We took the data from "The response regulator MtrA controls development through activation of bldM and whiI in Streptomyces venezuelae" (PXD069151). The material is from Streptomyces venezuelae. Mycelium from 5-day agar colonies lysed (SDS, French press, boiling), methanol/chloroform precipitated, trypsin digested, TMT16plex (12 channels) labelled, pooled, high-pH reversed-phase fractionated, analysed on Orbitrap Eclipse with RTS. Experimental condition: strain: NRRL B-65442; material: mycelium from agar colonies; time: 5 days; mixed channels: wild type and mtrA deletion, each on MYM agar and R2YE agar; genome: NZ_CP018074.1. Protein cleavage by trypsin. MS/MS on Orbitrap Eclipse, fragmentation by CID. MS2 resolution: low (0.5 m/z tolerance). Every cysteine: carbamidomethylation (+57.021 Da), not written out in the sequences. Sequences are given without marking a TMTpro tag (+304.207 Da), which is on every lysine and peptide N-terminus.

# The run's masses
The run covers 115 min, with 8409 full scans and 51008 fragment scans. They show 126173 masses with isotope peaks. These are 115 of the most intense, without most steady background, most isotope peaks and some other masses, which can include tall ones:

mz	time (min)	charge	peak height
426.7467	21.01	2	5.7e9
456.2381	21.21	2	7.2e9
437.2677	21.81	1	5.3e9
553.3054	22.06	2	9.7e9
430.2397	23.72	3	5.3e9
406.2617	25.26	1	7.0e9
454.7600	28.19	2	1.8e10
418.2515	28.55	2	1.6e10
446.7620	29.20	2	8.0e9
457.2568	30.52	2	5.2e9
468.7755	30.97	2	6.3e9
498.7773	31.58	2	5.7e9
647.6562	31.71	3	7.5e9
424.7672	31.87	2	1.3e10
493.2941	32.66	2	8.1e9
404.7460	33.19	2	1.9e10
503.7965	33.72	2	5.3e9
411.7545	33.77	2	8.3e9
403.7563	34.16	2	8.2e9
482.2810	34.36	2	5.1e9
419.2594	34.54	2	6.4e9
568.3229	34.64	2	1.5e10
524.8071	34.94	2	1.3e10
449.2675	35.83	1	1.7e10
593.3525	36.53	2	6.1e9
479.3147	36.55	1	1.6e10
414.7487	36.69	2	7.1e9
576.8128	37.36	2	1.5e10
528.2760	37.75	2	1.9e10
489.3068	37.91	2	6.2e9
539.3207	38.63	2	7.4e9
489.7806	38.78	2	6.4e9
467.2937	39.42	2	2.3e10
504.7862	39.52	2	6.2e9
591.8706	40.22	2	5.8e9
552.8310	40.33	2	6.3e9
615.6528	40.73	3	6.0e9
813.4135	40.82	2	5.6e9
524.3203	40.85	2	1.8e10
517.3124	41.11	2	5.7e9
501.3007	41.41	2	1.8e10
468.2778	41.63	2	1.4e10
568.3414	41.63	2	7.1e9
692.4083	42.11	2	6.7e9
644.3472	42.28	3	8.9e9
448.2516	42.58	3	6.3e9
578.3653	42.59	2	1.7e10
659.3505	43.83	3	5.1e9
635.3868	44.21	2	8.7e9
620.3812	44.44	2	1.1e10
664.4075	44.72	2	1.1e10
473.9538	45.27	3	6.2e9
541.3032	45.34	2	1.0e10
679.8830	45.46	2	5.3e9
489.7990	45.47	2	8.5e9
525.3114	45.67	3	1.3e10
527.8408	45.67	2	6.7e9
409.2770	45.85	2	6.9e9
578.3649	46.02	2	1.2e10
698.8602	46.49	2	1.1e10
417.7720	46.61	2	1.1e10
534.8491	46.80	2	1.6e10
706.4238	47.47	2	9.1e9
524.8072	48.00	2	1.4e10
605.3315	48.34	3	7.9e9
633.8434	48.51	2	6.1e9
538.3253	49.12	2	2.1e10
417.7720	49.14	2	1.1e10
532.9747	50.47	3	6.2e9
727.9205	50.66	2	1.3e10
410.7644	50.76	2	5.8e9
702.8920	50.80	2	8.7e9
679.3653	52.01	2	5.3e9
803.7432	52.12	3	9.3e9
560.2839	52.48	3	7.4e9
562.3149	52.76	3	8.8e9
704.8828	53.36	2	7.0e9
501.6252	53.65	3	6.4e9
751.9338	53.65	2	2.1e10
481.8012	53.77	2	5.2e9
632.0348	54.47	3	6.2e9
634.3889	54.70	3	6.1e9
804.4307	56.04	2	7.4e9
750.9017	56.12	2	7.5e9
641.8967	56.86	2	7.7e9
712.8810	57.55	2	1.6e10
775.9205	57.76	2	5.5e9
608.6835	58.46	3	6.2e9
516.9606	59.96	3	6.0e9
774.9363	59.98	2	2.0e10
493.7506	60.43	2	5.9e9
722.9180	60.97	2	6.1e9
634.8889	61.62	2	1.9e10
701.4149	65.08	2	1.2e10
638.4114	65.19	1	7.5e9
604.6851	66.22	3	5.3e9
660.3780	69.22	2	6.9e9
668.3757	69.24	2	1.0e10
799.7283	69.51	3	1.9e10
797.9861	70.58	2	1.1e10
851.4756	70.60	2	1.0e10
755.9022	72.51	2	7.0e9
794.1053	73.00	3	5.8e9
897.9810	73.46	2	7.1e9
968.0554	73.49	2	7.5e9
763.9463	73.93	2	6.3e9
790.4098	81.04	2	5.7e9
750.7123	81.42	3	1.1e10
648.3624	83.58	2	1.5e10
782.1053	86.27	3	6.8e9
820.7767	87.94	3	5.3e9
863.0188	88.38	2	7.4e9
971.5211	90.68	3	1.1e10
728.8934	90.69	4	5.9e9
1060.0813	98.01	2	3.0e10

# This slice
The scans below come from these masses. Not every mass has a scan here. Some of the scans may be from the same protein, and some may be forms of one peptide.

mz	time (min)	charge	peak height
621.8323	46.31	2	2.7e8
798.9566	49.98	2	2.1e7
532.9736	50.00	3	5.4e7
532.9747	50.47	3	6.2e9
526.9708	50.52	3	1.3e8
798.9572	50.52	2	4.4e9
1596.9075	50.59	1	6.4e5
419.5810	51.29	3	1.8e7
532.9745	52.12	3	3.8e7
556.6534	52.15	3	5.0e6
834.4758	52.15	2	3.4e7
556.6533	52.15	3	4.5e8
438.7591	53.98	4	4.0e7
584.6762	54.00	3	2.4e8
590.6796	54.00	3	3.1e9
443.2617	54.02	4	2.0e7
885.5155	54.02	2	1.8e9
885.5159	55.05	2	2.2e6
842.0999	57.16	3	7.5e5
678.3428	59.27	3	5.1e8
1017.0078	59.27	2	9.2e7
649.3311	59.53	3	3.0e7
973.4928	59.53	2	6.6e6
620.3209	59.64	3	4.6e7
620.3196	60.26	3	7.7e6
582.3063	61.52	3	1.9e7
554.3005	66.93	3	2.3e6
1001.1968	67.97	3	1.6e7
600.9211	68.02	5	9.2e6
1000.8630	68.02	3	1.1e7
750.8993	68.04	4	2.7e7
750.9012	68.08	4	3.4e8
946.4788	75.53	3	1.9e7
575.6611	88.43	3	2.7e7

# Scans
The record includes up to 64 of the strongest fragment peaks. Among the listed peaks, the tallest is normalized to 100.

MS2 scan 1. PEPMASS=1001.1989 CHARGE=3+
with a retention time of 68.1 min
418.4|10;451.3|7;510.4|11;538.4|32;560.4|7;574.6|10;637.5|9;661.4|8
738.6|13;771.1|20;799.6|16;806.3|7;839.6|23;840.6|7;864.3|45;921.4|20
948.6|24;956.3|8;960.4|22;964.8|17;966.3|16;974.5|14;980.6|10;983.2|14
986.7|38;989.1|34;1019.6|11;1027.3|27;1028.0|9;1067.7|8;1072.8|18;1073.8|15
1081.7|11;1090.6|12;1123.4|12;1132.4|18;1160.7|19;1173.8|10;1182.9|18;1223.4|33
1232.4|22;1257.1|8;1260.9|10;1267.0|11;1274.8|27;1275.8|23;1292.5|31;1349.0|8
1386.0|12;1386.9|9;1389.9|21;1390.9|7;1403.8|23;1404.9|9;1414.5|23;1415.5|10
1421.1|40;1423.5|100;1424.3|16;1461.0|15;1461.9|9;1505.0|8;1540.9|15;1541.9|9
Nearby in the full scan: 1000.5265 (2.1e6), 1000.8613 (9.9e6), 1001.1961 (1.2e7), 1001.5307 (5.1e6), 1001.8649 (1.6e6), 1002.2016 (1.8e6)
Ion assignments: 451.3 y1 +K; 538.4 y2 +S; 637.5 y3 +V; 738.6 y4 +T; 839.6 y5 +T; 986.7 y6 +F; 1160.7 y8 +SS; 1274.8 y9 +N; 1403.8 y10 +E; 1540.9 y11 +H; 771.1 y11^2; 806.3 y12^2 +A; 956.3 y15^2 +GLE; 1027.3 y17^2 +AA; 1292.5 y23^2; 418.4 b1 +I; 560.4 b3 +AA; 661.4 b4 +T; 948.6 b7 +ATD; 1019.6 b8 +A; 1090.6 b9 +A; 1389.9 b12 +GLE; 1461.0 b13 +A; 799.6 b14^2 +H; 864.3 b15^2 +E; 964.8 b17^2 +NS; 1081.7 b19^2 +SF; 1132.4 b20^2 +T; 1182.9 b21^2 +T; 1232.4 b22^2 +V; 1173.8 b21-H2O^2; 1223.4 b22-H2O^2; 840.6 y5 iso1; 1390.9 b12 iso1; 1404.9 y10 iso1; 1461.9 b13 iso1; 1541.9 y11 iso1
Top hit: IAATATDAAGLEAHENSSFTTVSK as its M+1 isotope
ID confidence: near certain, 99%
From: L,D-TPase catalytic domain-containing protein (DEJ46_14415, A0A5P2ATG8)

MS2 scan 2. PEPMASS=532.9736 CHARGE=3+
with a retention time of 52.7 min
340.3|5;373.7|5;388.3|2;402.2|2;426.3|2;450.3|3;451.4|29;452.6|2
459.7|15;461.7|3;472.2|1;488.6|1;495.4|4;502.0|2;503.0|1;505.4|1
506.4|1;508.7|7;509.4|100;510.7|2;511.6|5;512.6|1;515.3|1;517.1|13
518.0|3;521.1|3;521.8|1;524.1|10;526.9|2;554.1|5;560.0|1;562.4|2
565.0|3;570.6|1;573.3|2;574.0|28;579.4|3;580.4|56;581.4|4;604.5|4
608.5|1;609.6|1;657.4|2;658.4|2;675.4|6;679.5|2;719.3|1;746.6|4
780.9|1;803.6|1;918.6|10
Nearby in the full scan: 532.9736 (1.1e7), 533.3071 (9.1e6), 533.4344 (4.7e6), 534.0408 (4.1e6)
Ion assignments: 451.4 y1 +K; 580.4 y2 +E; 679.5 y3 +V; 340.3 y3^2; 426.3 y5^2 +GD; 604.5 b3 +EAV; 675.4 b4 +A; 746.6 b5 +A; 803.6 b6 +G; 918.6 b7 +D; 459.7 b7^2; 509.4 b8^2 +V; 562.4 y2-H2O; 657.4 b4-H2O; 565.0 b9-H2O^2; 452.6 y1 iso1; 581.4 y2 iso1
Top hit: EAVAAGDVEK
ID confidence: near certain, 99%
From: Small ribosomal subunit protein bS20 (rpsT, A0A5P2D7P3)

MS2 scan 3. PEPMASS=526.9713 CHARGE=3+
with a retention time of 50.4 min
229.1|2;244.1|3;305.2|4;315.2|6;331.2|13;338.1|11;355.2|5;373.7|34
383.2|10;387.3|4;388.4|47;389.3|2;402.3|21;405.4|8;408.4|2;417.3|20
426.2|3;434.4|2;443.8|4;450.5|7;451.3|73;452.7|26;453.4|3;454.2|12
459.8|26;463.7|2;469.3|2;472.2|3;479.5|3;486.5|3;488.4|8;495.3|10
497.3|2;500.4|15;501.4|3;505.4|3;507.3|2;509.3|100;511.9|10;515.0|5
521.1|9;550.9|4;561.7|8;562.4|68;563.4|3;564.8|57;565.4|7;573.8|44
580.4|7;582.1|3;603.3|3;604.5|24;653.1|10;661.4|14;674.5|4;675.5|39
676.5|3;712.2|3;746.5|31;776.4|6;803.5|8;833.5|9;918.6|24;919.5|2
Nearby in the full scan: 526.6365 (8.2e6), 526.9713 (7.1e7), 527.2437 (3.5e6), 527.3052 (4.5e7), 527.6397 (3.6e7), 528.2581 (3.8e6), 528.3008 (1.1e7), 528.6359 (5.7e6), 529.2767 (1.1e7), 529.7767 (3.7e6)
Against scan 2, the neutral mass is about 18.01 Da lighter. Shared peaks include scan 2's b3, b4, b5, b6, b7, b7^2, b8^2 and y1. Moved by the same mass, divided by the ion's charge: scan 2's y2 to 562.4, y3 to 661.4, y3^2 to 331.2, y5^2 to 417.3.
Ion assignments: 451.3 y1 +K; 562.4 y2 +E[-18.0106]; 661.4 y3 +V; 331.2 y3^2; 833.5 y5 +GD; 417.3 y5^2; 452.7 y6^2 +A; 488.4 y7^2 +A; 505.4 b2 +EA; 604.5 b3 +V; 675.5 b4 +A; 746.5 b5 +A; 373.7 b5^2; 803.5 b6 +G; 402.3 b6^2; 918.6 b7 +D; 459.8 b7^2; 509.3 b8^2 +V; 564.8 b9^2 +E[-18.0106]; 500.4 b8-H2O^2; 521.1 parent-H2O^3; 563.4 y2 iso1; 676.5 b4 iso1; 919.5 b7 iso1
Top hit: EAVAAGDVE[-18.0106]K
ID confidence: very likely, 90%
From: Small ribosomal subunit protein bS20 (rpsT, A0A5P2D7P3)

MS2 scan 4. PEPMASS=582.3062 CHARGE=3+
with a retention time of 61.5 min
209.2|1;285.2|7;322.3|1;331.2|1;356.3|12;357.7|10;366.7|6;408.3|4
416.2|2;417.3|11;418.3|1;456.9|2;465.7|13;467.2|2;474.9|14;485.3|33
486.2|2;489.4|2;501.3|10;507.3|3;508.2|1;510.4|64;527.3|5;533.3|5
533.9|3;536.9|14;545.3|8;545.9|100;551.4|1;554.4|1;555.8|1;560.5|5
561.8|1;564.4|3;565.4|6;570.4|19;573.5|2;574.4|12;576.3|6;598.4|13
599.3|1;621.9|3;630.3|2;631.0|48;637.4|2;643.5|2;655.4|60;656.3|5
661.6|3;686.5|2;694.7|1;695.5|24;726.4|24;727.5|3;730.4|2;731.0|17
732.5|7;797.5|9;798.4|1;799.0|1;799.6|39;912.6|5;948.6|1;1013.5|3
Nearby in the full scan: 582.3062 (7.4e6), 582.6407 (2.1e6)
Ion assignments: 285.2 y2 +HE; 356.3 y3 +A; 485.3 y4 +E; 598.4 y5 +L; 655.4 y6 +G; 726.4 y7 +A; 797.5 y8 +A; 912.6 y9 +D; 1013.5 y10 +T; 507.3 y10^2; 560.5 b3 +IAA; 661.6 b4 +T; 732.5 b5 +A; 417.3 b6^2 +T; 948.6 b7 +D; 474.9 b7^2; 510.4 b8^2 +A; 545.9 b9^2 +A; 574.4 b10^2 +G; 631.0 b11^2 +L; 695.5 b12^2 +E; 731.0 b13^2 +A; 799.6 b14^2 +H; 533.9 y11-H2O^2; 465.7 b7-H2O^2; 501.3 b8-H2O^2; 536.9 b9-H2O^2; 565.4 b10-H2O^2; 621.9 b11-H2O^2; 576.3 parent-H2O^3; 486.2 y4 iso1; 599.3 y5 iso1; 656.3 y6 iso1; 727.5 y7 iso1; 798.4 y8 iso1
Top hit: IAATATDAAGLEAHE
ID confidence: near certain, 99%
From: L,D-TPase catalytic domain-containing protein (DEJ46_14415, A0A5P2ATG8)

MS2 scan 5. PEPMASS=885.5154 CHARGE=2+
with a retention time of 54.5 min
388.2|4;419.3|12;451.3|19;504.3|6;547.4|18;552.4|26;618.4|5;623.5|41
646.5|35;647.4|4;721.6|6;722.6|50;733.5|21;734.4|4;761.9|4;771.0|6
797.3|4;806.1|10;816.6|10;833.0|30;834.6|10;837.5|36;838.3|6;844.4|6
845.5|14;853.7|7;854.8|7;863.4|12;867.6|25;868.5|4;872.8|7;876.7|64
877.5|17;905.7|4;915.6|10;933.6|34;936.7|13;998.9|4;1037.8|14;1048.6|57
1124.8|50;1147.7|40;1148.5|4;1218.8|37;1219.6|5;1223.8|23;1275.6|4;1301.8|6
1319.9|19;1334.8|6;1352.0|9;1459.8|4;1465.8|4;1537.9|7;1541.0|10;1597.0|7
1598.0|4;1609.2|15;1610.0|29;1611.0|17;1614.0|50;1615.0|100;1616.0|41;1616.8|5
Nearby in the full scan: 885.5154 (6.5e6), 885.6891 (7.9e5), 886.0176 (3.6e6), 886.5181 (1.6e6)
Ion assignments: 451.3 y1 +K; 552.4 y2 +T; 623.5 y3 +A; 722.6 y4 +V; 837.5 y5 +D; 936.7 y6 +V; 1037.8 y7 +T; 1124.8 y8 +S; 1223.8 y9 +V; 1352.0 y10 +Q; 419.3 b1 +N; 547.4 b2 +Q; 646.5 b3 +V; 733.5 b4 +S; 834.6 b5 +T; 933.6 b6 +V; 1048.6 b7 +D; 1147.7 b8 +V; 1218.8 b9 +A; 1319.9 b10 +T; 1334.8 y10-NH3; 816.6 b5-H2O; 915.6 b6-H2O; 1301.8 b10-H2O; 618.4 a3; 876.7 parent-H2O^2; 647.4 b3 iso1; 734.4 b4 iso1; 838.3 y5 iso1; 1219.6 b9 iso1
Top hit: NQVSTVDVATK
ID confidence: near certain, 99%
From: L,D-TPase catalytic domain-containing protein (DEJ46_14415, A0A5P2ATG8)

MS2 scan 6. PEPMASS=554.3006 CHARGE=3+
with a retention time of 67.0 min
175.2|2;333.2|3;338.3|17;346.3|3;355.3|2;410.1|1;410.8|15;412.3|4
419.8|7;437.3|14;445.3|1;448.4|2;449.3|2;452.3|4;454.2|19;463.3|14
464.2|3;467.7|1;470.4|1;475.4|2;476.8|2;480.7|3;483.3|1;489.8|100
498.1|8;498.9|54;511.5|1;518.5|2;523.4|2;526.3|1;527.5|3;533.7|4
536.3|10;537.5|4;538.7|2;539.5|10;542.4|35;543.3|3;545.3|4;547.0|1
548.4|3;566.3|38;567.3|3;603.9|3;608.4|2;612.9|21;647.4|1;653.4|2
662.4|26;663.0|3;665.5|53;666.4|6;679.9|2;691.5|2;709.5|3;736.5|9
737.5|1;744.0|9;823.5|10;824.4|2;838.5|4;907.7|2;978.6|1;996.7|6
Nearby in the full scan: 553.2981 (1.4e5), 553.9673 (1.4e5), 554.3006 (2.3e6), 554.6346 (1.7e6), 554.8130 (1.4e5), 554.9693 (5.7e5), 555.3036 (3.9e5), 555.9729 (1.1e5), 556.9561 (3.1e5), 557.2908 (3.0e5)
Ion assignments: 338.3 y2 +YR; 437.3 y3 +V; 566.3 y4 +E; 665.5 y5 +V; 736.5 y6 +A; 823.5 y7 +S; 412.3 y7^2; 527.5 y9^2 +TE; 452.3 b1 +F; 608.4 b3 +VG; 709.5 b4 +T; 838.5 b5 +E; 463.3 b6^2 +S; 996.7 b7 +A; 498.9 b7^2; 612.9 b9^2 +VE; 662.4 b10^2 +V; 744.0 b11^2 +Y; 691.5 b4-H2O; 454.2 b6-H2O^2; 489.8 b7-H2O^2; 539.5 b8-H2O^2; 603.9 b9-H2O^2; 567.3 y4 iso1; 666.4 y5 iso1; 737.5 y6 iso1; 824.4 y7 iso1
Top hit: FVGTESAVEVYR
ID confidence: near certain, 99%
From: Acyl-CoA dehydrogenase (DEJ47_18590, A0A5P2BCE5)

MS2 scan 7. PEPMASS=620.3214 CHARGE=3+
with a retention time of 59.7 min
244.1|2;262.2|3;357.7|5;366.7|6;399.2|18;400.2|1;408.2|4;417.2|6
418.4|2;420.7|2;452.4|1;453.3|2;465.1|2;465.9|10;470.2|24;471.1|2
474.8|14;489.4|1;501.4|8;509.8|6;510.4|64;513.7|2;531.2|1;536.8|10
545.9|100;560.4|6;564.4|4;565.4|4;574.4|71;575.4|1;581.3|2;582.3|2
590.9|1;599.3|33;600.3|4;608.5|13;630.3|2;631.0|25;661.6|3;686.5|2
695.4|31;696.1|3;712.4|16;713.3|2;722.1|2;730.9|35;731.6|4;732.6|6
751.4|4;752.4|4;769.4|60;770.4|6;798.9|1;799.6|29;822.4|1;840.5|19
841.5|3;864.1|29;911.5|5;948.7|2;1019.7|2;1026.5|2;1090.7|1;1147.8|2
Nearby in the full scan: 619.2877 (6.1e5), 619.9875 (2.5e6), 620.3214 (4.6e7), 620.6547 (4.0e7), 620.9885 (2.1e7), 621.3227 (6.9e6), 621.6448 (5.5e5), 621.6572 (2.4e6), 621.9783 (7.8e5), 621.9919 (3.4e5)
Compared with scan 4, the neutral mass is about 114.05 Da heavier. Recurring here: that scan's b7, b7^2, b8^2, b9^2, b10^2, b11^2, b13^2 and b14^2. Moved by the same mass: scan 4's y2 to 399.2 (y3 here), y3 to 470.2 (y4 here), y4 to 599.3 (y5 here), y5 to 712.4 (y6 here), y6 to 769.4 (y7 here).
Ion assignments: 262.2 y2 +EN; 399.2 y3 +H; 470.2 y4 +A; 599.3 y5 +E; 712.4 y6 +L; 769.4 y7 +G; 840.5 y8 +A; 911.5 y9 +A; 1026.5 y10 +D; 564.4 y11^2 +T; 560.4 b3 +IAA; 661.6 b4 +T; 732.6 b5 +A; 948.7 b7 +TD; 474.8 b7^2; 1019.7 b8 +A; 510.4 b8^2; 1090.7 b9 +A; 545.9 b9^2; 574.4 b10^2 +G; 631.0 b11^2 +L; 730.9 b13^2 +EA; 799.6 b14^2 +H; 864.1 b15^2 +E; 244.1 y2-H2O; 751.4 y7-H2O; 501.4 b8-H2O^2; 536.8 b9-H2O^2; 565.4 b10-H2O^2; 695.4 b12^2 or y6-NH3; 400.2 y3 iso1; 471.1 y4 iso1; 600.3 y5 iso1; 713.3 y6 iso1; 770.4 y7 iso1; 841.5 y8 iso1
Top hit: IAATATDAAGLEAHEN
ID confidence: near certain, 99%
From: L,D-TPase catalytic domain-containing protein (DEJ46_14415, A0A5P2ATG8)

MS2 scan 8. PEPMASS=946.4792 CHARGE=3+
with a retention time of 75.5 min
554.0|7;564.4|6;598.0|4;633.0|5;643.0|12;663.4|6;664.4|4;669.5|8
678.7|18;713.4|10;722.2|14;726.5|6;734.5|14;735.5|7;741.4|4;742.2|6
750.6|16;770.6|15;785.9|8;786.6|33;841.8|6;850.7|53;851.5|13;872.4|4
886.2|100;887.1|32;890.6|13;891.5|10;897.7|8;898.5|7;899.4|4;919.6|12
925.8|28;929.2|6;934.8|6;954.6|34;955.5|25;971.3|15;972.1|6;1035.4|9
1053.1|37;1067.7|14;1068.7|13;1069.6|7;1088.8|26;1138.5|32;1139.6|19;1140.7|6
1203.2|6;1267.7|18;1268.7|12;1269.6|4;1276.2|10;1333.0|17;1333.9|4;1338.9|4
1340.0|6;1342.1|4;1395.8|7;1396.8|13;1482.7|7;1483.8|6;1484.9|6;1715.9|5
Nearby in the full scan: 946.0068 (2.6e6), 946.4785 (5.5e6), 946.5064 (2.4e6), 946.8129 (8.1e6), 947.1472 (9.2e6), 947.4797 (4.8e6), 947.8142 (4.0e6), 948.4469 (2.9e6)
Ion assignments: 564.4 y4; 663.4 y5 +V; 734.5 y6 +A; 897.7 y7 +Y; 954.6 y8 +G; 1067.7 y9 +I; 1138.5 y10 +A; 1267.7 y11 +E; 1338.9 y12 +A; 1395.8 y13 +G; 1482.7 y14 +S; 1203.2 y23^2; 669.5 b4; 770.6 b5 +T; 643.0 b10^2; 678.7 b11^2 +A; 722.2 b12^2 +S; 750.6 b13^2 +G; 850.7 b15^2 +AE; 886.2 b16^2 +A; 971.3 b18^2 +IG; 735.5 y6 iso1; 955.5 y8 iso1; 1139.6 y10 iso1; 1268.7 y11 iso1; 1483.8 y14 iso1
Top hit: AGVHTPVSACASGAEAIGYAVEM[+15.9949]IR
ID confidence: near certain, 99%
From: 3-oxoacyl-[acyl-carrier-protein] synthase 2 (DEJ51_10225, A0A5P2DK62)

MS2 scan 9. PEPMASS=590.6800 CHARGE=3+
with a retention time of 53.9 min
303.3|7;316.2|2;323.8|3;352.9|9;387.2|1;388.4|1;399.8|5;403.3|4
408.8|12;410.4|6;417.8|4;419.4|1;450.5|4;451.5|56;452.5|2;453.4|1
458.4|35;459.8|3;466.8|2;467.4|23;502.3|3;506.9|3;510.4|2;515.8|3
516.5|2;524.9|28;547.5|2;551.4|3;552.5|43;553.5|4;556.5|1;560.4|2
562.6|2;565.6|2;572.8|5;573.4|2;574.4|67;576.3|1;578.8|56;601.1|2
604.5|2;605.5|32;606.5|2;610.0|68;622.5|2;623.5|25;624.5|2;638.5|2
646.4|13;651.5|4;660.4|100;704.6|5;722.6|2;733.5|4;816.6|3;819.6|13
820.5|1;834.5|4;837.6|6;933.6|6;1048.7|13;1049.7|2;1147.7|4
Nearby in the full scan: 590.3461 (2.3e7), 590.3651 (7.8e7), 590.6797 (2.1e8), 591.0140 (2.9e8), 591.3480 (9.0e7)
The same neutral mass as scan 5, in a different charge state. The peaks in common include scan 5's b6, b7, b8, y1, y2, y3, y4 and y5.
Ion assignments: 451.5 y1 +K; 552.5 y2 +T; 623.5 y3 +A; 722.6 y4 +V; 837.6 y5 +D; 646.4 b3 +NQV; 733.5 b4 +S; 834.5 b5 +T; 417.8 b5^2; 933.6 b6 +V; 467.4 b6^2; 1048.7 b7 +D; 524.9 b7^2; 1147.7 b8 +V; 574.4 b8^2; 610.0 b9^2 +A; 660.4 b10^2 +T; 605.5 y3-H2O; 704.6 y4-H2O; 352.9 y4-H2O^2; 819.6 y5-H2O; 410.4 y5-H2O^2; 459.8 y6-H2O^2; 816.6 b5-H2O; 408.8 b5-H2O^2; 458.4 b6-H2O^2; 515.8 b7-H2O^2; 651.5 b10-H2O^2; 452.5 y1 iso1; 553.5 y2 iso1; 624.5 y3 iso1; 820.5 y5-H2O iso1; 1049.7 b7 iso1
Top hit: NQVSTVDVATK
ID confidence: near certain, 99%
From: L,D-TPase catalytic domain-containing protein (DEJ46_14415, A0A5P2ATG8)

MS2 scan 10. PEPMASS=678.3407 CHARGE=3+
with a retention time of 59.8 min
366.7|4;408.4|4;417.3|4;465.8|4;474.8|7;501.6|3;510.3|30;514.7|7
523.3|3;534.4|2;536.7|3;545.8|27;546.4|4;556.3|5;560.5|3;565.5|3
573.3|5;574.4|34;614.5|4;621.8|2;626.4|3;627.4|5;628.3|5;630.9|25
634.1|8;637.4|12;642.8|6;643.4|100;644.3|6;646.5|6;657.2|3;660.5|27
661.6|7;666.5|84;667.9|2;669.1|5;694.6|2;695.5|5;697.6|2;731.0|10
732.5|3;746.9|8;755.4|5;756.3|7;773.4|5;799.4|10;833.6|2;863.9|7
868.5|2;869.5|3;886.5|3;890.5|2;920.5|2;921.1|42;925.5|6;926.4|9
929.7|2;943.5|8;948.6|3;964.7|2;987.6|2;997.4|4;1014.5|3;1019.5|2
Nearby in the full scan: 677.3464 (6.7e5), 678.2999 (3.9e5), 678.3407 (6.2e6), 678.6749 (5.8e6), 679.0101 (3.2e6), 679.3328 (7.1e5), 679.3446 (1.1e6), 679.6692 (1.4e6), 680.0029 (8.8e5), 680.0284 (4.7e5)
Relative to scan 7, this peptide measures about 174.06 Da heavier. Recurring here: that scan's b5, b7, b8, b8^2, b9^2, b10^2, b11^2 and b13^2. Moved by the same mass: scan 7's y3 to 573.3 (y5 here), y5 to 773.4 (y7 here), y6 to 886.5 (y8 here), y7 to 943.5 (y9 here), y8 to 1014.5 (y10 here).
Ion assignments: 573.3 y5; 773.4 y7 +EA; 886.5 y8 +L; 943.5 y9 +G; 1014.5 y10 +A; 560.5 b3 +IAA; 732.5 b5 +TA; 833.6 b6 +T; 948.6 b7 +D; 1019.5 b8 +A; 510.3 b8^2; 545.8 b9^2 +A; 574.4 b10^2 +G; 630.9 b11^2 +L; 731.0 b13^2 +EA; 921.1 b16^2 +HEN; 626.4 y6-H2O; 755.4 y7-H2O; 926.4 y9-NH3; 643.4 b4-H2O; 799.4 b14^2 or y17-H2O^2
Top hit: IAATATDAAGLEAHENSS
ID confidence: near certain, 99%
From: L,D-TPase catalytic domain-containing protein (DEJ46_14415, A0A5P2ATG8)

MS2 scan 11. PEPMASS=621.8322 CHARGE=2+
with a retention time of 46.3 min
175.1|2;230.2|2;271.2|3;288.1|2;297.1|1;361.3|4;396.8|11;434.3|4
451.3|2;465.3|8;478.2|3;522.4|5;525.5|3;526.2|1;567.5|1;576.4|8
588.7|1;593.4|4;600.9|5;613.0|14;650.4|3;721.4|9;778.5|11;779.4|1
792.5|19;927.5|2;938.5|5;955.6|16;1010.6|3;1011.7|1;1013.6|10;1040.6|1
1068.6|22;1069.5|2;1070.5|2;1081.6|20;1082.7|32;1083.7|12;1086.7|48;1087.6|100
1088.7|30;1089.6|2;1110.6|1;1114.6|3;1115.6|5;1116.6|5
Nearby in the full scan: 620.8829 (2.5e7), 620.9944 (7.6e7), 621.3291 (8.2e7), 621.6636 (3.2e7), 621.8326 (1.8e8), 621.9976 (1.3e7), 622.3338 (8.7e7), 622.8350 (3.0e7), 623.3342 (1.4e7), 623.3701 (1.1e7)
Ion assignments: 650.4 y5; 361.3 y6^2 +A; 778.5 y7 +G; 465.3 b1 +C; 593.4 b3 +GA; 792.5 b5 +QA; 955.6 b6 +Y; 1068.6 b7 +L; 271.2 y2-NH3; 434.3 y3-NH3; 938.5 b6-NH3; 721.4 y6 or b4; 613.0 parent-H2O^2; 779.4 y7 iso1; 1069.5 b7 iso1
Top hit: CGAQAYLR
ID confidence: near certain, 99%
From: DUF7455 domain-containing protein (DEJ51_25125, A0A5P2DPQ9)

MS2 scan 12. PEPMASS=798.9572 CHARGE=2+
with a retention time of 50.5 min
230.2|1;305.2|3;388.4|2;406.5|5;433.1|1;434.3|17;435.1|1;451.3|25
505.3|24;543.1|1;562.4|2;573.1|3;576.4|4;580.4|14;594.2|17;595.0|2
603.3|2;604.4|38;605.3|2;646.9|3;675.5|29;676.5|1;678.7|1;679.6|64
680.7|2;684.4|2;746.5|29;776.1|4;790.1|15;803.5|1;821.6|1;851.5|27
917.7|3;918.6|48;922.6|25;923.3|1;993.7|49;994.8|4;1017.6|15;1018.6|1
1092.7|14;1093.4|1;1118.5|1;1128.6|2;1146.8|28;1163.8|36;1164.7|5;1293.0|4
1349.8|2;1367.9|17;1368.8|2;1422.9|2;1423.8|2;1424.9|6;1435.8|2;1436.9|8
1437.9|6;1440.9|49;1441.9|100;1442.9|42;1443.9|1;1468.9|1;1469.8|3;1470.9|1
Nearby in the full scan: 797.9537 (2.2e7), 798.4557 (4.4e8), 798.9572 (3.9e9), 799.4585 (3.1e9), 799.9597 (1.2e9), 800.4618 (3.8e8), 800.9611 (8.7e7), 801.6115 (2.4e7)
The same neutral mass as scan 2, at another charge, but 2 min earlier. Recurring here: that scan's b3, b4, b5, b6, b7, y1, y2 and y3.
Ion assignments: 451.3 y1 +K; 580.4 y2 +E; 679.6 y3 +V; 851.5 y5 +GD; 922.6 y6 +A; 993.7 y7 +A; 1092.7 y8 +V; 1163.8 y9 +A; 434.3 b1 +E; 505.3 b2 +A; 604.4 b3 +V; 675.5 b4 +A; 746.5 b5 +A; 803.5 b6 +G; 918.6 b7 +D; 1017.6 b8 +V; 562.4 y2-H2O; 1128.6 b9-H2O; 406.5 a1; 576.4 a3; 1146.8 b9 or y9-NH3; 790.1 parent-H2O^2; 435.1 b1 iso1; 605.3 b3 iso1; 676.5 b4 iso1; 680.7 y3 iso1; 994.8 y7 iso1; 1018.6 b8 iso1; 1164.7 y9 iso1
Top hit: EAVAAGDVEK
ID confidence: near certain, 99%
From: Small ribosomal subunit protein bS20 (rpsT, A0A5P2D7P3)

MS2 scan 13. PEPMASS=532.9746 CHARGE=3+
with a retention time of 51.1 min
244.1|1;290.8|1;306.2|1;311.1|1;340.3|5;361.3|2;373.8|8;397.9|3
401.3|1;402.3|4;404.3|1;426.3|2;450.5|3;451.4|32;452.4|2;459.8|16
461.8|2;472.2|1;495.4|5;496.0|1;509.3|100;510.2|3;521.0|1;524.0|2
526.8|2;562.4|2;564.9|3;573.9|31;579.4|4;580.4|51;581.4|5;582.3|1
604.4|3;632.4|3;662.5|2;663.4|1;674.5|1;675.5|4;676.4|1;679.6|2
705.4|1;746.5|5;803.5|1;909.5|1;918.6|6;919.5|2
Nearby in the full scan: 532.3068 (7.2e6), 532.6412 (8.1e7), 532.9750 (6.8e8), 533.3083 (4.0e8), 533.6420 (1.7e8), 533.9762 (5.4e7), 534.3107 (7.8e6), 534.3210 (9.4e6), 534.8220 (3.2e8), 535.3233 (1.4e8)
Same neutral mass as scan 12, in a different charge state. Recurring here: scan 12's b3, b4, b5, b6, b7, y1 and y2.
Ion assignments: 451.4 y1 +K; 580.4 y2 +E; 340.3 y3^2 +V; 397.9 y4^2 +D; 604.4 b3 +EAV; 675.5 b4 +A; 746.5 b5 +A; 373.8 b5^2; 803.5 b6 +G; 402.3 b6^2; 918.6 b7 +D; 459.8 b7^2; 509.3 b8^2 +V; 573.9 b9^2 +E; 562.4 y2-H2O; 564.9 b9-H2O^2; 452.4 y1 iso1; 581.4 y2 iso1; 676.4 b4 iso1; 919.5 b7 iso1
Top hit: EAVAAGDVEK
ID confidence: near certain, 99%
From: Small ribosomal subunit protein bS20 (rpsT, A0A5P2D7P3)

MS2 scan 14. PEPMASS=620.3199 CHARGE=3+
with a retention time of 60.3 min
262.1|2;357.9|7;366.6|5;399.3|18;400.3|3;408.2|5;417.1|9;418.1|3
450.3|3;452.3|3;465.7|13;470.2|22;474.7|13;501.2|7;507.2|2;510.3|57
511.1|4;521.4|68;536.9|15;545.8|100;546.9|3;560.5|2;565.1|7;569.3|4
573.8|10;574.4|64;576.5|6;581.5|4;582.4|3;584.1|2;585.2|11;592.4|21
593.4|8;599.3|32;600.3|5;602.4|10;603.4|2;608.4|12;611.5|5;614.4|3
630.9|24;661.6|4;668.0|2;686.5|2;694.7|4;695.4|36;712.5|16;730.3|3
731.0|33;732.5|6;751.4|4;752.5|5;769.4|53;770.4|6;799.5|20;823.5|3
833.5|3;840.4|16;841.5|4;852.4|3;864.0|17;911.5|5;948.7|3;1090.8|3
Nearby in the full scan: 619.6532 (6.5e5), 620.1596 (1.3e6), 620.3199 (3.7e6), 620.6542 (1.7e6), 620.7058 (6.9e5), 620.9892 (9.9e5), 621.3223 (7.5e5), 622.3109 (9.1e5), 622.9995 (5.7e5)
The same precursor as scan 7. Recurring here: scan 7's b15^2, y2, y3, y4, y5, y7, y8 and y9.
Ion assignments: 262.1 y2 +EN; 399.3 y3 +H; 470.2 y4 +A; 599.3 y5 +E; 769.4 y7 +GL; 840.4 y8 +A; 911.5 y9 +A; 560.5 b3 +IAA; 661.6 b4 +T; 732.5 b5 +A; 833.5 b6 +T; 948.7 b7 +D; 510.3 b8^2 +A; 1090.8 b9 +A; 545.8 b9^2; 574.4 b10^2 +G; 630.9 b11^2 +L; 695.4 b12^2 +E; 731.0 b13^2 +A; 799.5 b14^2 +H; 864.0 b15^2 +E; 452.3 y4-H2O; 751.4 y7-H2O; 536.9 b9-H2O^2; 712.5 y6 or y15-H2O^2; 400.3 y3 iso1; 600.3 y5 iso1; 770.4 y7 iso1; 841.5 y8 iso1
Top hit: IAATATDAAGLEAHEN
ID confidence: near certain, 99%
From: L,D-TPase catalytic domain-containing protein (DEJ46_14415, A0A5P2ATG8)

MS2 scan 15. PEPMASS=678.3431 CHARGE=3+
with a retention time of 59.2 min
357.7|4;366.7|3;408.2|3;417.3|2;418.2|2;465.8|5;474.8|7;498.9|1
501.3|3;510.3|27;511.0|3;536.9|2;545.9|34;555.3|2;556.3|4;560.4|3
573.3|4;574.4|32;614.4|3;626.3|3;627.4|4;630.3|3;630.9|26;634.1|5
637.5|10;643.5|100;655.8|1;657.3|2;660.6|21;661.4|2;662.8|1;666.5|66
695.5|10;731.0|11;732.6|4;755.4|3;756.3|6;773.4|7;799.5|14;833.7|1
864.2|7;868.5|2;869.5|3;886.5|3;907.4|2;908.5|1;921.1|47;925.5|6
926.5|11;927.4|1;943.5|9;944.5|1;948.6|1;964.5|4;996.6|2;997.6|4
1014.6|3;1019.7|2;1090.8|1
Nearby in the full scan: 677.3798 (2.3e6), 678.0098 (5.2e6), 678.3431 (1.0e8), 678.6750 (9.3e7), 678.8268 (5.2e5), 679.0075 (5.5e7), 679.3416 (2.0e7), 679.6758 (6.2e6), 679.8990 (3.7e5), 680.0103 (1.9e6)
Same precursor as scan 10. The peaks in common include scan 10's b11^2, b13^2, b16^2, y5, y7, y8, y9 and y10.
Ion assignments: 573.3 y5; 773.4 y7 +EA; 886.5 y8 +L; 943.5 y9 +G; 1014.6 y10 +A; 560.4 b3 +IAA; 732.6 b5 +TA; 1019.7 b8 +TDA; 510.3 b8^2; 1090.8 b9 +A; 545.9 b9^2; 574.4 b10^2 +G; 630.9 b11^2 +L; 695.5 b12^2 +E; 731.0 b13^2 +A; 864.2 b15^2 +HE; 921.1 b16^2 +N; 964.5 b17^2 +S; 555.3 y5-H2O; 556.3 y5-NH3; 626.3 y6-H2O; 627.4 y6-NH3; 755.4 y7-H2O; 756.3 y7-NH3; 869.5 y8-NH3; 926.5 y9-NH3; 643.5 b4-H2O; 799.5 b14^2 or y17-H2O^2; 927.4 y9-NH3 iso1; 944.5 y9 iso1
Top hit: IAATATDAAGLEAHENSS
ID confidence: near certain, 99%
From: L,D-TPase catalytic domain-containing protein (DEJ46_14415, A0A5P2ATG8)

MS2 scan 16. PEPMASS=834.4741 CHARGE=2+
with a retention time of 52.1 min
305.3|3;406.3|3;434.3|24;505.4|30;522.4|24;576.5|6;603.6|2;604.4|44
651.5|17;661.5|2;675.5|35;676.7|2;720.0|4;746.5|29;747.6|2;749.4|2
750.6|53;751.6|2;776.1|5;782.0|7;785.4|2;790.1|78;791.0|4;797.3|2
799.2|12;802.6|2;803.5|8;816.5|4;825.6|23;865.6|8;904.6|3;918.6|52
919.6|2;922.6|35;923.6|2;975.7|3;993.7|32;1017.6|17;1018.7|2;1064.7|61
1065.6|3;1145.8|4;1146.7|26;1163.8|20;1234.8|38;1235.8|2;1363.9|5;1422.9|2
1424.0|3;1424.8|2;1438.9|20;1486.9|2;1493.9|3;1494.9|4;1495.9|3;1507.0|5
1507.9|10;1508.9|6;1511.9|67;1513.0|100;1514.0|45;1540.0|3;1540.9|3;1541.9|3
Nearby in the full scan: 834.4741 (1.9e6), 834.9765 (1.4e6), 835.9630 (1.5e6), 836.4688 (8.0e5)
Relative to scan 13, this peptide measures about 71.03 Da heavier. Shared peaks include that scan's b3, b4, b5, b6 and b7. Moved by the same mass: scan 13's y1 to 522.4 (y2 here), y2 to 651.5 (y3 here).
Ion assignments: 522.4 y2 +KA; 651.5 y3 +E; 750.6 y4 +V; 865.6 y5 +D; 922.6 y6 +G; 993.7 y7 +A; 1064.7 y8 +A; 1163.8 y9 +V; 1234.8 y10 +A; 434.3 b1 +E; 505.4 b2 +A; 604.4 b3 +V; 675.5 b4 +A; 746.5 b5 +A; 803.5 b6 +G; 918.6 b7 +D; 1017.6 b8 +V; 790.1 b10^2 +EK; 904.6 y6-H2O; 975.7 y7-H2O; 1145.8 y9-H2O; 785.4 b6-H2O; 406.3 a1; 576.5 a3; 1146.7 b9 or y9-NH3; 825.6 parent-H2O^2; 747.6 b5 iso1; 751.6 y4 iso1; 919.6 b7 iso1; 923.6 y6 iso1; 1018.7 b8 iso1; 1065.6 y8 iso1; 1235.8 y10 iso1
Top hit: EAVAAGDVEKA
ID confidence: near certain, 99%
From: Small ribosomal subunit protein bS20 (rpsT, A0A5P2D7P3)

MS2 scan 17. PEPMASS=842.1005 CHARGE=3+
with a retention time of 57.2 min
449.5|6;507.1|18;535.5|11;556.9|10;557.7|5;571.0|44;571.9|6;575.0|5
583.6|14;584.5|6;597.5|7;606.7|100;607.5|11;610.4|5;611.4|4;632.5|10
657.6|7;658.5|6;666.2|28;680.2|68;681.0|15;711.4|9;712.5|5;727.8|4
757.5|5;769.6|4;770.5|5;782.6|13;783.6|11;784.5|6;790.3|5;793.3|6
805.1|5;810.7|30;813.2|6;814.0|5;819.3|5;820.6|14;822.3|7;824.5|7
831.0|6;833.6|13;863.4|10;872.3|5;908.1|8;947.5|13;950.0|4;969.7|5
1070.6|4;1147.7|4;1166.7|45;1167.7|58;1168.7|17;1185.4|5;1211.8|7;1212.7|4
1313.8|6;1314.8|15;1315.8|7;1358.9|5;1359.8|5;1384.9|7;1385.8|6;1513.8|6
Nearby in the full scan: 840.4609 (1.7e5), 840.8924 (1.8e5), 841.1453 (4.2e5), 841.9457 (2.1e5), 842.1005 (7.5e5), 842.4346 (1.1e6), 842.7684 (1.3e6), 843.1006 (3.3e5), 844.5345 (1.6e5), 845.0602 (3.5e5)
Ion assignments: 610.4 y6; 711.4 y7 +T; 782.6 y8 +A; 1166.7 y12; 1313.8 y13 +F; 657.6 y13^2; 1384.9 y14 +A; 632.5 b3 +LVD; 769.6 b4 +H; 449.5 b6^2 +GA; 507.1 b7^2 +D; 571.0 b9^2 +GA; 1211.8 b10 +A; 606.7 b10^2; 1358.9 b11 +F; 680.2 b11^2; 872.3 b15^2; 535.5 y11^2 or b8^2; 863.4 b15-H2O^2 or y9-H2O; 712.5 y7 iso1; 1212.7 b10 iso1; 1385.8 y14 iso1
Top hit: LVDHGADGAAFPTSVATGPHSGR
ID confidence: near certain, 99%
From: Peptidase M24 family protein (DEJ46_32635, A0A5P2AYP4)

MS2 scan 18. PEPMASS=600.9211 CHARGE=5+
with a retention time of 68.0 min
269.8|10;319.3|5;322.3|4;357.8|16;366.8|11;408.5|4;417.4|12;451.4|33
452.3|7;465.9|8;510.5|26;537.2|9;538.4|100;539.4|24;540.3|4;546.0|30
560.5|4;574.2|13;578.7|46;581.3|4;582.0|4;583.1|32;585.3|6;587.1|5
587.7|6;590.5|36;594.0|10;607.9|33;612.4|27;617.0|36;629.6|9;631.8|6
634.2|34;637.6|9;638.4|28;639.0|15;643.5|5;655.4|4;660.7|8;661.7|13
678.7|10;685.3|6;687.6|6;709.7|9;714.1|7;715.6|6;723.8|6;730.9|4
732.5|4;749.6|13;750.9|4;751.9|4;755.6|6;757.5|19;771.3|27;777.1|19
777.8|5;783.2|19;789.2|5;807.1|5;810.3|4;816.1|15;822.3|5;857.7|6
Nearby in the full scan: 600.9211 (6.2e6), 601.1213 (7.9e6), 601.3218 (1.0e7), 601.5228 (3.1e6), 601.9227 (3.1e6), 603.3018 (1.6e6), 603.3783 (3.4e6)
Ion assignments: 451.4 y1 +K; 538.4 y2 +S; 269.8 y2^2; 637.6 y3 +V; 771.3 y11^2; 560.5 b3 +IAA; 732.5 b5 +TA; 643.5 b4-H2O; 661.7 b4 or y16^3; 452.3 y1 iso1; 539.4 y2 iso1
Top hit: IAATATDAAGLEAHENSSFTTVSK
ID confidence: very likely, 90%
From: L,D-TPase catalytic domain-containing protein (DEJ46_14415, A0A5P2ATG8)

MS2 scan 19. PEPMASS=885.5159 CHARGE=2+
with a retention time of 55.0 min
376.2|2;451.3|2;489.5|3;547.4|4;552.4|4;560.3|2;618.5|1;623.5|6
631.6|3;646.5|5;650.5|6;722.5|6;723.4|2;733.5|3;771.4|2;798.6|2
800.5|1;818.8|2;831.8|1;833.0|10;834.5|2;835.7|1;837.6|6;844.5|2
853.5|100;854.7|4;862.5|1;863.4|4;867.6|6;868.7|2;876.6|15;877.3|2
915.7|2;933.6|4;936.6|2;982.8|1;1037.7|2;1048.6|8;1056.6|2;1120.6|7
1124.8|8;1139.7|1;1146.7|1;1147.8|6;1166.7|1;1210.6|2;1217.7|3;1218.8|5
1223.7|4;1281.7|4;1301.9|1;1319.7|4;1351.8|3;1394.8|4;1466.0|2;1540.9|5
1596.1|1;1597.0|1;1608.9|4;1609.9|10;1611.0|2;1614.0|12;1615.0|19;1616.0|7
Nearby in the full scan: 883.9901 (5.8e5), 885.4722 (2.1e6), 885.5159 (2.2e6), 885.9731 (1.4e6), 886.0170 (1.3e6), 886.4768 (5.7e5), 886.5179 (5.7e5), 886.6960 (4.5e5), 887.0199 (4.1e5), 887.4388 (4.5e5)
Same neutral mass as scan 9, in a different charge state. Recurring here: that scan's b5, b6, b7, b8, y2, y3, y4 and y5.
Ion assignments: 552.4 y2 +TK; 623.5 y3 +A; 722.5 y4 +V; 837.6 y5 +D; 1124.8 y8 +STV; 1223.7 y9 +V; 1351.8 y10 +Q; 547.4 b2 +NQ; 646.5 b3 +V; 733.5 b4 +S; 834.5 b5 +T; 933.6 b6 +V; 1048.6 b7 +D; 1147.8 b8 +V; 1218.8 b9 +A; 1319.7 b10 +T; 915.7 b6-H2O; 876.6 parent-H2O^2; 723.4 y4 iso1; 835.7 b5 iso1
Top hit: NQVSTVDVATK
ID confidence: near certain, 99%
From: L,D-TPase catalytic domain-containing protein (DEJ46_14415, A0A5P2ATG8)

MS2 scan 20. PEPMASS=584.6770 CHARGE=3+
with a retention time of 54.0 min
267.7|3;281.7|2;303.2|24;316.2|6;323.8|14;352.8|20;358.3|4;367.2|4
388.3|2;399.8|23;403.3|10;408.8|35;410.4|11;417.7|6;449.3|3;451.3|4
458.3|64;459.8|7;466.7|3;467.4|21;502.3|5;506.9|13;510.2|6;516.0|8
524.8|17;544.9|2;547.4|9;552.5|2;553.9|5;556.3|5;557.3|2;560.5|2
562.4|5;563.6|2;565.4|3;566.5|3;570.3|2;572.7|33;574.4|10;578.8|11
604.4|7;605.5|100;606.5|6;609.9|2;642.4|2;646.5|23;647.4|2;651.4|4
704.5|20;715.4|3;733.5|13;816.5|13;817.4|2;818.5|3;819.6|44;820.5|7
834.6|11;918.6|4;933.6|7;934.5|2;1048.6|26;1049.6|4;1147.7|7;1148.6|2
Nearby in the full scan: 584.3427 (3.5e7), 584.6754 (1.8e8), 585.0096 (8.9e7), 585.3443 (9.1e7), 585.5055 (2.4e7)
Relative to scan 5, this peptide measures about 18.01 Da lighter. Shared peaks include scan 5's b2, b3, b4, b5, b6, b7 and b8. Moved by the same mass: scan 5's y3 to 605.5, y4 to 704.5, y5 to 819.6, y6 to 918.6.
Ion assignments: 605.5 y3 +AT[-18.0106]K; 303.2 y3^2; 704.5 y4 +V; 352.8 y4^2; 819.6 y5 +D; 410.4 y5^2; 918.6 y6 +V; 459.8 y6^2; 553.9 y8^2 +ST; 547.4 b2 +NQ; 646.5 b3 +V; 323.8 b3^2; 733.5 b4 +S; 834.6 b5 +T; 933.6 b6 +V; 467.4 b6^2; 1048.6 b7 +D; 524.8 b7^2; 1147.7 b8 +V; 574.4 b8^2; 609.9 b9^2 +A; 816.5 b5-H2O; 408.8 b5-H2O^2; 458.3 b6-H2O^2; 578.8 parent-H2O^3; 606.5 y3 iso1; 647.4 b3 iso1; 817.4 b5-H2O iso1; 820.5 y5 iso1; 934.5 b6 iso1; 1049.6 b7 iso1; 1148.6 b8 iso1
Top hit: NQVSTVDVAT[-18.0106]K
ID confidence: very likely, 90%
From: L,D-TPase catalytic domain-containing protein (DEJ46_14415, A0A5P2ATG8)

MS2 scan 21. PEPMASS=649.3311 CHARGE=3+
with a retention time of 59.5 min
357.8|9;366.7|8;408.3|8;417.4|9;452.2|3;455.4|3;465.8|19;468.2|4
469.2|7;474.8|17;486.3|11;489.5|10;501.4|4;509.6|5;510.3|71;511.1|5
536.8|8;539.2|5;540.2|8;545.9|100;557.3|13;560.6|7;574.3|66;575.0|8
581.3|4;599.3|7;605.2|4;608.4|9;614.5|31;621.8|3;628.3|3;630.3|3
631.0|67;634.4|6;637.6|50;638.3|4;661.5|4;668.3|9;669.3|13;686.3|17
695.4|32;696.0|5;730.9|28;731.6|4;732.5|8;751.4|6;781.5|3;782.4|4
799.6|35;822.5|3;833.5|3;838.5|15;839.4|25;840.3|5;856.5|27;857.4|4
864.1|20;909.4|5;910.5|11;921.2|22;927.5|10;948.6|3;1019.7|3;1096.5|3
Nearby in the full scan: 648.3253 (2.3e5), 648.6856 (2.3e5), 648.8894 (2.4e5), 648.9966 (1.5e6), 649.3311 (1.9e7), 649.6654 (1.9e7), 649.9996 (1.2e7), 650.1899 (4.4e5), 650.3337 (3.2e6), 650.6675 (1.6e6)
Relative to scan 10, this peptide measures about 87.03 Da lighter. Shared peaks include that scan's b7, b8, b8^2, b9^2, b10^2, b11^2, b13^2 and b16^2. Shifted by that mass: scan 10's y5 to 486.3 (y4 here), y7 to 686.3 (y6 here), y9 to 856.5 (y8 here), y10 to 927.5 (y9 here).
Ion assignments: 486.3 y4; 557.3 y5 +A; 686.3 y6 +E; 856.5 y8 +GL; 927.5 y9 +A; 489.5 b2 +IA; 560.6 b3 +A; 661.5 b4 +T; 732.5 b5 +A; 833.5 b6 +T; 417.4 b6^2; 948.6 b7 +D; 474.8 b7^2; 1019.7 b8 +A; 510.3 b8^2; 545.9 b9^2 +A; 574.3 b10^2 +G; 631.0 b11^2 +L; 695.4 b12^2 +E; 730.9 b13^2 +A; 799.6 b14^2 +H; 864.1 b15^2 +E; 921.2 b16^2 +N; 468.2 y4-H2O; 469.2 y4-NH3; 539.2 y5-H2O; 540.2 y5-NH3; 668.3 y6-H2O; 669.3 y6-NH3; 781.5 y7-H2O; 782.4 y7-NH3; 838.5 y8-H2O; 839.4 y8-NH3; 909.4 y9-H2O; 910.5 y9-NH3; 1096.5 y11-NH3; 536.8 b9-H2O^2; 840.3 y8-NH3 iso1; 857.4 y8 iso1
Top hit: IAATATDAAGLEAHENS
ID confidence: near certain, 99%
From: L,D-TPase catalytic domain-containing protein (DEJ46_14415, A0A5P2ATG8)

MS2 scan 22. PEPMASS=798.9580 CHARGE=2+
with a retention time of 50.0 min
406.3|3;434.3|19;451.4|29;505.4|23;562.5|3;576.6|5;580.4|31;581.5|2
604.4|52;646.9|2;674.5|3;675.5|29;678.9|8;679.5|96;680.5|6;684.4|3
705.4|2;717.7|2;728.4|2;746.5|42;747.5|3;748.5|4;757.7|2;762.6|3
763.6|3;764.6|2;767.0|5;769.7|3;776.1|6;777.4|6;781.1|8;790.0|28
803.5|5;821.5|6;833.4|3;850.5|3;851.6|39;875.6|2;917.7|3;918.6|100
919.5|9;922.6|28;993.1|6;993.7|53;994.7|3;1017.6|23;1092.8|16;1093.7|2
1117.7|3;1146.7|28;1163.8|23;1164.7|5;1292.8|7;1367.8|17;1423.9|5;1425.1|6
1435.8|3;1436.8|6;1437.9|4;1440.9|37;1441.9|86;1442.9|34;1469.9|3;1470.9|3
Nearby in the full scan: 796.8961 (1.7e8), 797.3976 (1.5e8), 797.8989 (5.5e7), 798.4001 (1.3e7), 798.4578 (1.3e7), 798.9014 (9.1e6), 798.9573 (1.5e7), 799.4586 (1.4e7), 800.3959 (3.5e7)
Same neutral mass as scan 13, at another charge. Recurring here: that scan's b3, b4, b5, b6, b7, y1 and y2.
Ion assignments: 451.4 y1 +K; 580.4 y2 +E; 679.5 y3 +V; 851.6 y5 +GD; 922.6 y6 +A; 993.7 y7 +A; 1092.8 y8 +V; 1163.8 y9 +A; 434.3 b1 +E; 505.4 b2 +A; 604.4 b3 +V; 675.5 b4 +A; 746.5 b5 +A; 803.5 b6 +G; 918.6 b7 +D; 1017.6 b8 +V; 1146.7 b9 +E; 562.5 y2-H2O; 777.4 y4-NH3; 406.3 a1; 576.6 a3; 790.0 parent-H2O^2; 581.5 y2 iso1; 680.5 y3 iso1; 747.5 b5 iso1; 919.5 b7 iso1; 994.7 y7 iso1; 1093.7 y8 iso1; 1164.7 y9 iso1
Top hit: EAVAAGDVEK
ID confidence: near certain, 99%
From: Small ribosomal subunit protein bS20 (rpsT, A0A5P2D7P3)

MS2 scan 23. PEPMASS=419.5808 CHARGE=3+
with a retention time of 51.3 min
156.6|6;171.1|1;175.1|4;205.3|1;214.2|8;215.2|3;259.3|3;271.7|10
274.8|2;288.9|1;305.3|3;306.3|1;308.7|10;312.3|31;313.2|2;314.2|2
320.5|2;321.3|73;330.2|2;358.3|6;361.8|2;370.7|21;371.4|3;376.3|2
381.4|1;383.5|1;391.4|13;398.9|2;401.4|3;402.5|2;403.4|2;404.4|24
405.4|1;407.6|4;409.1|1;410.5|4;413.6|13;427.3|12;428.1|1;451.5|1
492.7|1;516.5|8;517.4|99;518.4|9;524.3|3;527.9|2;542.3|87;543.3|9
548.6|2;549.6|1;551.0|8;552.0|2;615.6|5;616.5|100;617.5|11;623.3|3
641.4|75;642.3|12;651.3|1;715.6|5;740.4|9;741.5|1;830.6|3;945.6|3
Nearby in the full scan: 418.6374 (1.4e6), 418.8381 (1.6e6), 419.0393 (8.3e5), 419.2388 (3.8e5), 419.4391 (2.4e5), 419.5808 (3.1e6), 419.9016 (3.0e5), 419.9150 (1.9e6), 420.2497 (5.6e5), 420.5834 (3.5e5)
Ion assignments: 175.1 y1 +R; 312.3 y2 +H; 156.6 y2^2; 427.3 y3 +D; 214.2 y3^2; 542.3 y4 +D; 271.7 y4^2; 641.4 y5 +V; 321.3 y5^2; 740.4 y6 +V; 370.7 y6^2; 404.4 b1 +V; 517.4 b2 +L; 259.3 b2^2; 616.5 b3 +V; 308.7 b3^2; 715.6 b4 +V; 358.3 b4^2; 830.6 b5 +D; 945.6 b6 +D; 524.3 y4-H2O; 623.3 y5-H2O; 376.3 a1; 413.6 parent-H2O^3; 405.4 b1 iso1; 428.1 y3 iso1; 518.4 b2 iso1; 543.3 y4 iso1; 617.5 b3 iso1; 642.3 y5 iso1; 741.5 y6 iso1
Top hit: VLVVDDHR
ID confidence: very likely, 90%
Other contenders: LVVVDDHR, long shot, 10%
The evidence is split between these peptides.
From: DNA-binding response regulator (DEJ50_13210, A0A5P2D5U0)

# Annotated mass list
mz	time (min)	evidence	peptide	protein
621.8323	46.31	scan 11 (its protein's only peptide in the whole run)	CGAQAYLR	DUF7455 domain-containing protein (A0A5P2DPQ9) (rests on one peptide)
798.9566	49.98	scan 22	EAVAAGDVEK	rpsT
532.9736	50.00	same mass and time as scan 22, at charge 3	EAVAAGDVEK	rpsT
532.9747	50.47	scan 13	EAVAAGDVEK	rpsT
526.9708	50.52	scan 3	EAVAAGDVE[-18.0106]K	rpsT
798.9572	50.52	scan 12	EAVAAGDVEK	rpsT
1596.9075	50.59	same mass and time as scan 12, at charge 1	EAVAAGDVEK	rpsT
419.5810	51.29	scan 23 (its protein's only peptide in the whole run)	VLVVDDHR	DNA-binding response regulator (A0A5P2D5U0) (rests on one peptide)
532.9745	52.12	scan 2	EAVAAGDVEK	rpsT
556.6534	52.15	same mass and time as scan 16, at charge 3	EAVAAGDVEKA	rpsT
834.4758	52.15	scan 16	EAVAAGDVEKA	rpsT
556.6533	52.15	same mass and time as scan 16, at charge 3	EAVAAGDVEKA	rpsT
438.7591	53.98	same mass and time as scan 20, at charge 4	NQVSTVDVAT[-18.0106]K	L,D-TPase catalytic domain-containing protein (A0A5P2ATG8)
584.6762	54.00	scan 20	NQVSTVDVAT[-18.0106]K	L,D-TPase catalytic domain-containing protein (A0A5P2ATG8)
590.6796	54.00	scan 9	NQVSTVDVATK	L,D-TPase catalytic domain-containing protein (A0A5P2ATG8)
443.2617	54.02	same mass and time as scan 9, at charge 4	NQVSTVDVATK	L,D-TPase catalytic domain-containing protein (A0A5P2ATG8)
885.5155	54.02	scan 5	NQVSTVDVATK	L,D-TPase catalytic domain-containing protein (A0A5P2ATG8)
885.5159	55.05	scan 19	NQVSTVDVATK	L,D-TPase catalytic domain-containing protein (A0A5P2ATG8)
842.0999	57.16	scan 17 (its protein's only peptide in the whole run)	LVDHGADGAAFPTSVATGPHSGR	Peptidase M24 family protein (A0A5P2AYP4) (rests on one peptide)
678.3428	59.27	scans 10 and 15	IAATATDAAGLEAHENSS	L,D-TPase catalytic domain-containing protein (A0A5P2ATG8)
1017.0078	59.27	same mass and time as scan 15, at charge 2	IAATATDAAGLEAHENSS	L,D-TPase catalytic domain-containing protein (A0A5P2ATG8)
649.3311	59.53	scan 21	IAATATDAAGLEAHENS	L,D-TPase catalytic domain-containing protein (A0A5P2ATG8)
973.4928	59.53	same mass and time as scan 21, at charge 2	IAATATDAAGLEAHENS	L,D-TPase catalytic domain-containing protein (A0A5P2ATG8)
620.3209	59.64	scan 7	IAATATDAAGLEAHEN	L,D-TPase catalytic domain-containing protein (A0A5P2ATG8)
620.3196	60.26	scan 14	IAATATDAAGLEAHEN	L,D-TPase catalytic domain-containing protein (A0A5P2ATG8)
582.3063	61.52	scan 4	IAATATDAAGLEAHE	L,D-TPase catalytic domain-containing protein (A0A5P2ATG8)
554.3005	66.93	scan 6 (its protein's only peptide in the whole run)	FVGTESAVEVYR	Acyl-CoA dehydrogenase (A0A5P2BCE5) (rests on one peptide)
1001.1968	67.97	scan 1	IAATATDAAGLEAHENSSFTTVSK as its M+1 isotope	L,D-TPase catalytic domain-containing protein (A0A5P2ATG8)
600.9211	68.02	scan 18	IAATATDAAGLEAHENSSFTTVSK	L,D-TPase catalytic domain-containing protein (A0A5P2ATG8)
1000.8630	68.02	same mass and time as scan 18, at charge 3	IAATATDAAGLEAHENSSFTTVSK	L,D-TPase catalytic domain-containing protein (A0A5P2ATG8)
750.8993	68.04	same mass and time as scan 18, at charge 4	IAATATDAAGLEAHENSSFTTVSK	L,D-TPase catalytic domain-containing protein (A0A5P2ATG8)
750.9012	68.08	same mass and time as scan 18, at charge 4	IAATATDAAGLEAHENSSFTTVSK	L,D-TPase catalytic domain-containing protein (A0A5P2ATG8)
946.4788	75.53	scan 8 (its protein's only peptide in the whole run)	AGVHTPVSACASGAEAIGYAVEM[+15.9949]IR	3-oxoacyl-[acyl-carrier-protein] synthase 2 (A0A5P2DK62) (rests on one peptide)
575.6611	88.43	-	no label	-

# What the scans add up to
- Scans 1, 4, 5, 7, 9, 10, 14, 15, 18, 19, 20 and 21: 6 peptides of L,D-TPase catalytic domain-containing protein (DEJ46_14415, A0A5P2ATG8). These scans cover residues 129-152 and 256-266 of its 422 residues.
- Scans 2, 3, 12, 13, 16 and 22: 2 peptides of Small ribosomal subunit protein bS20 (rpsT, A0A5P2D7P3). These scans cover residues 37-47 of its 88 residues.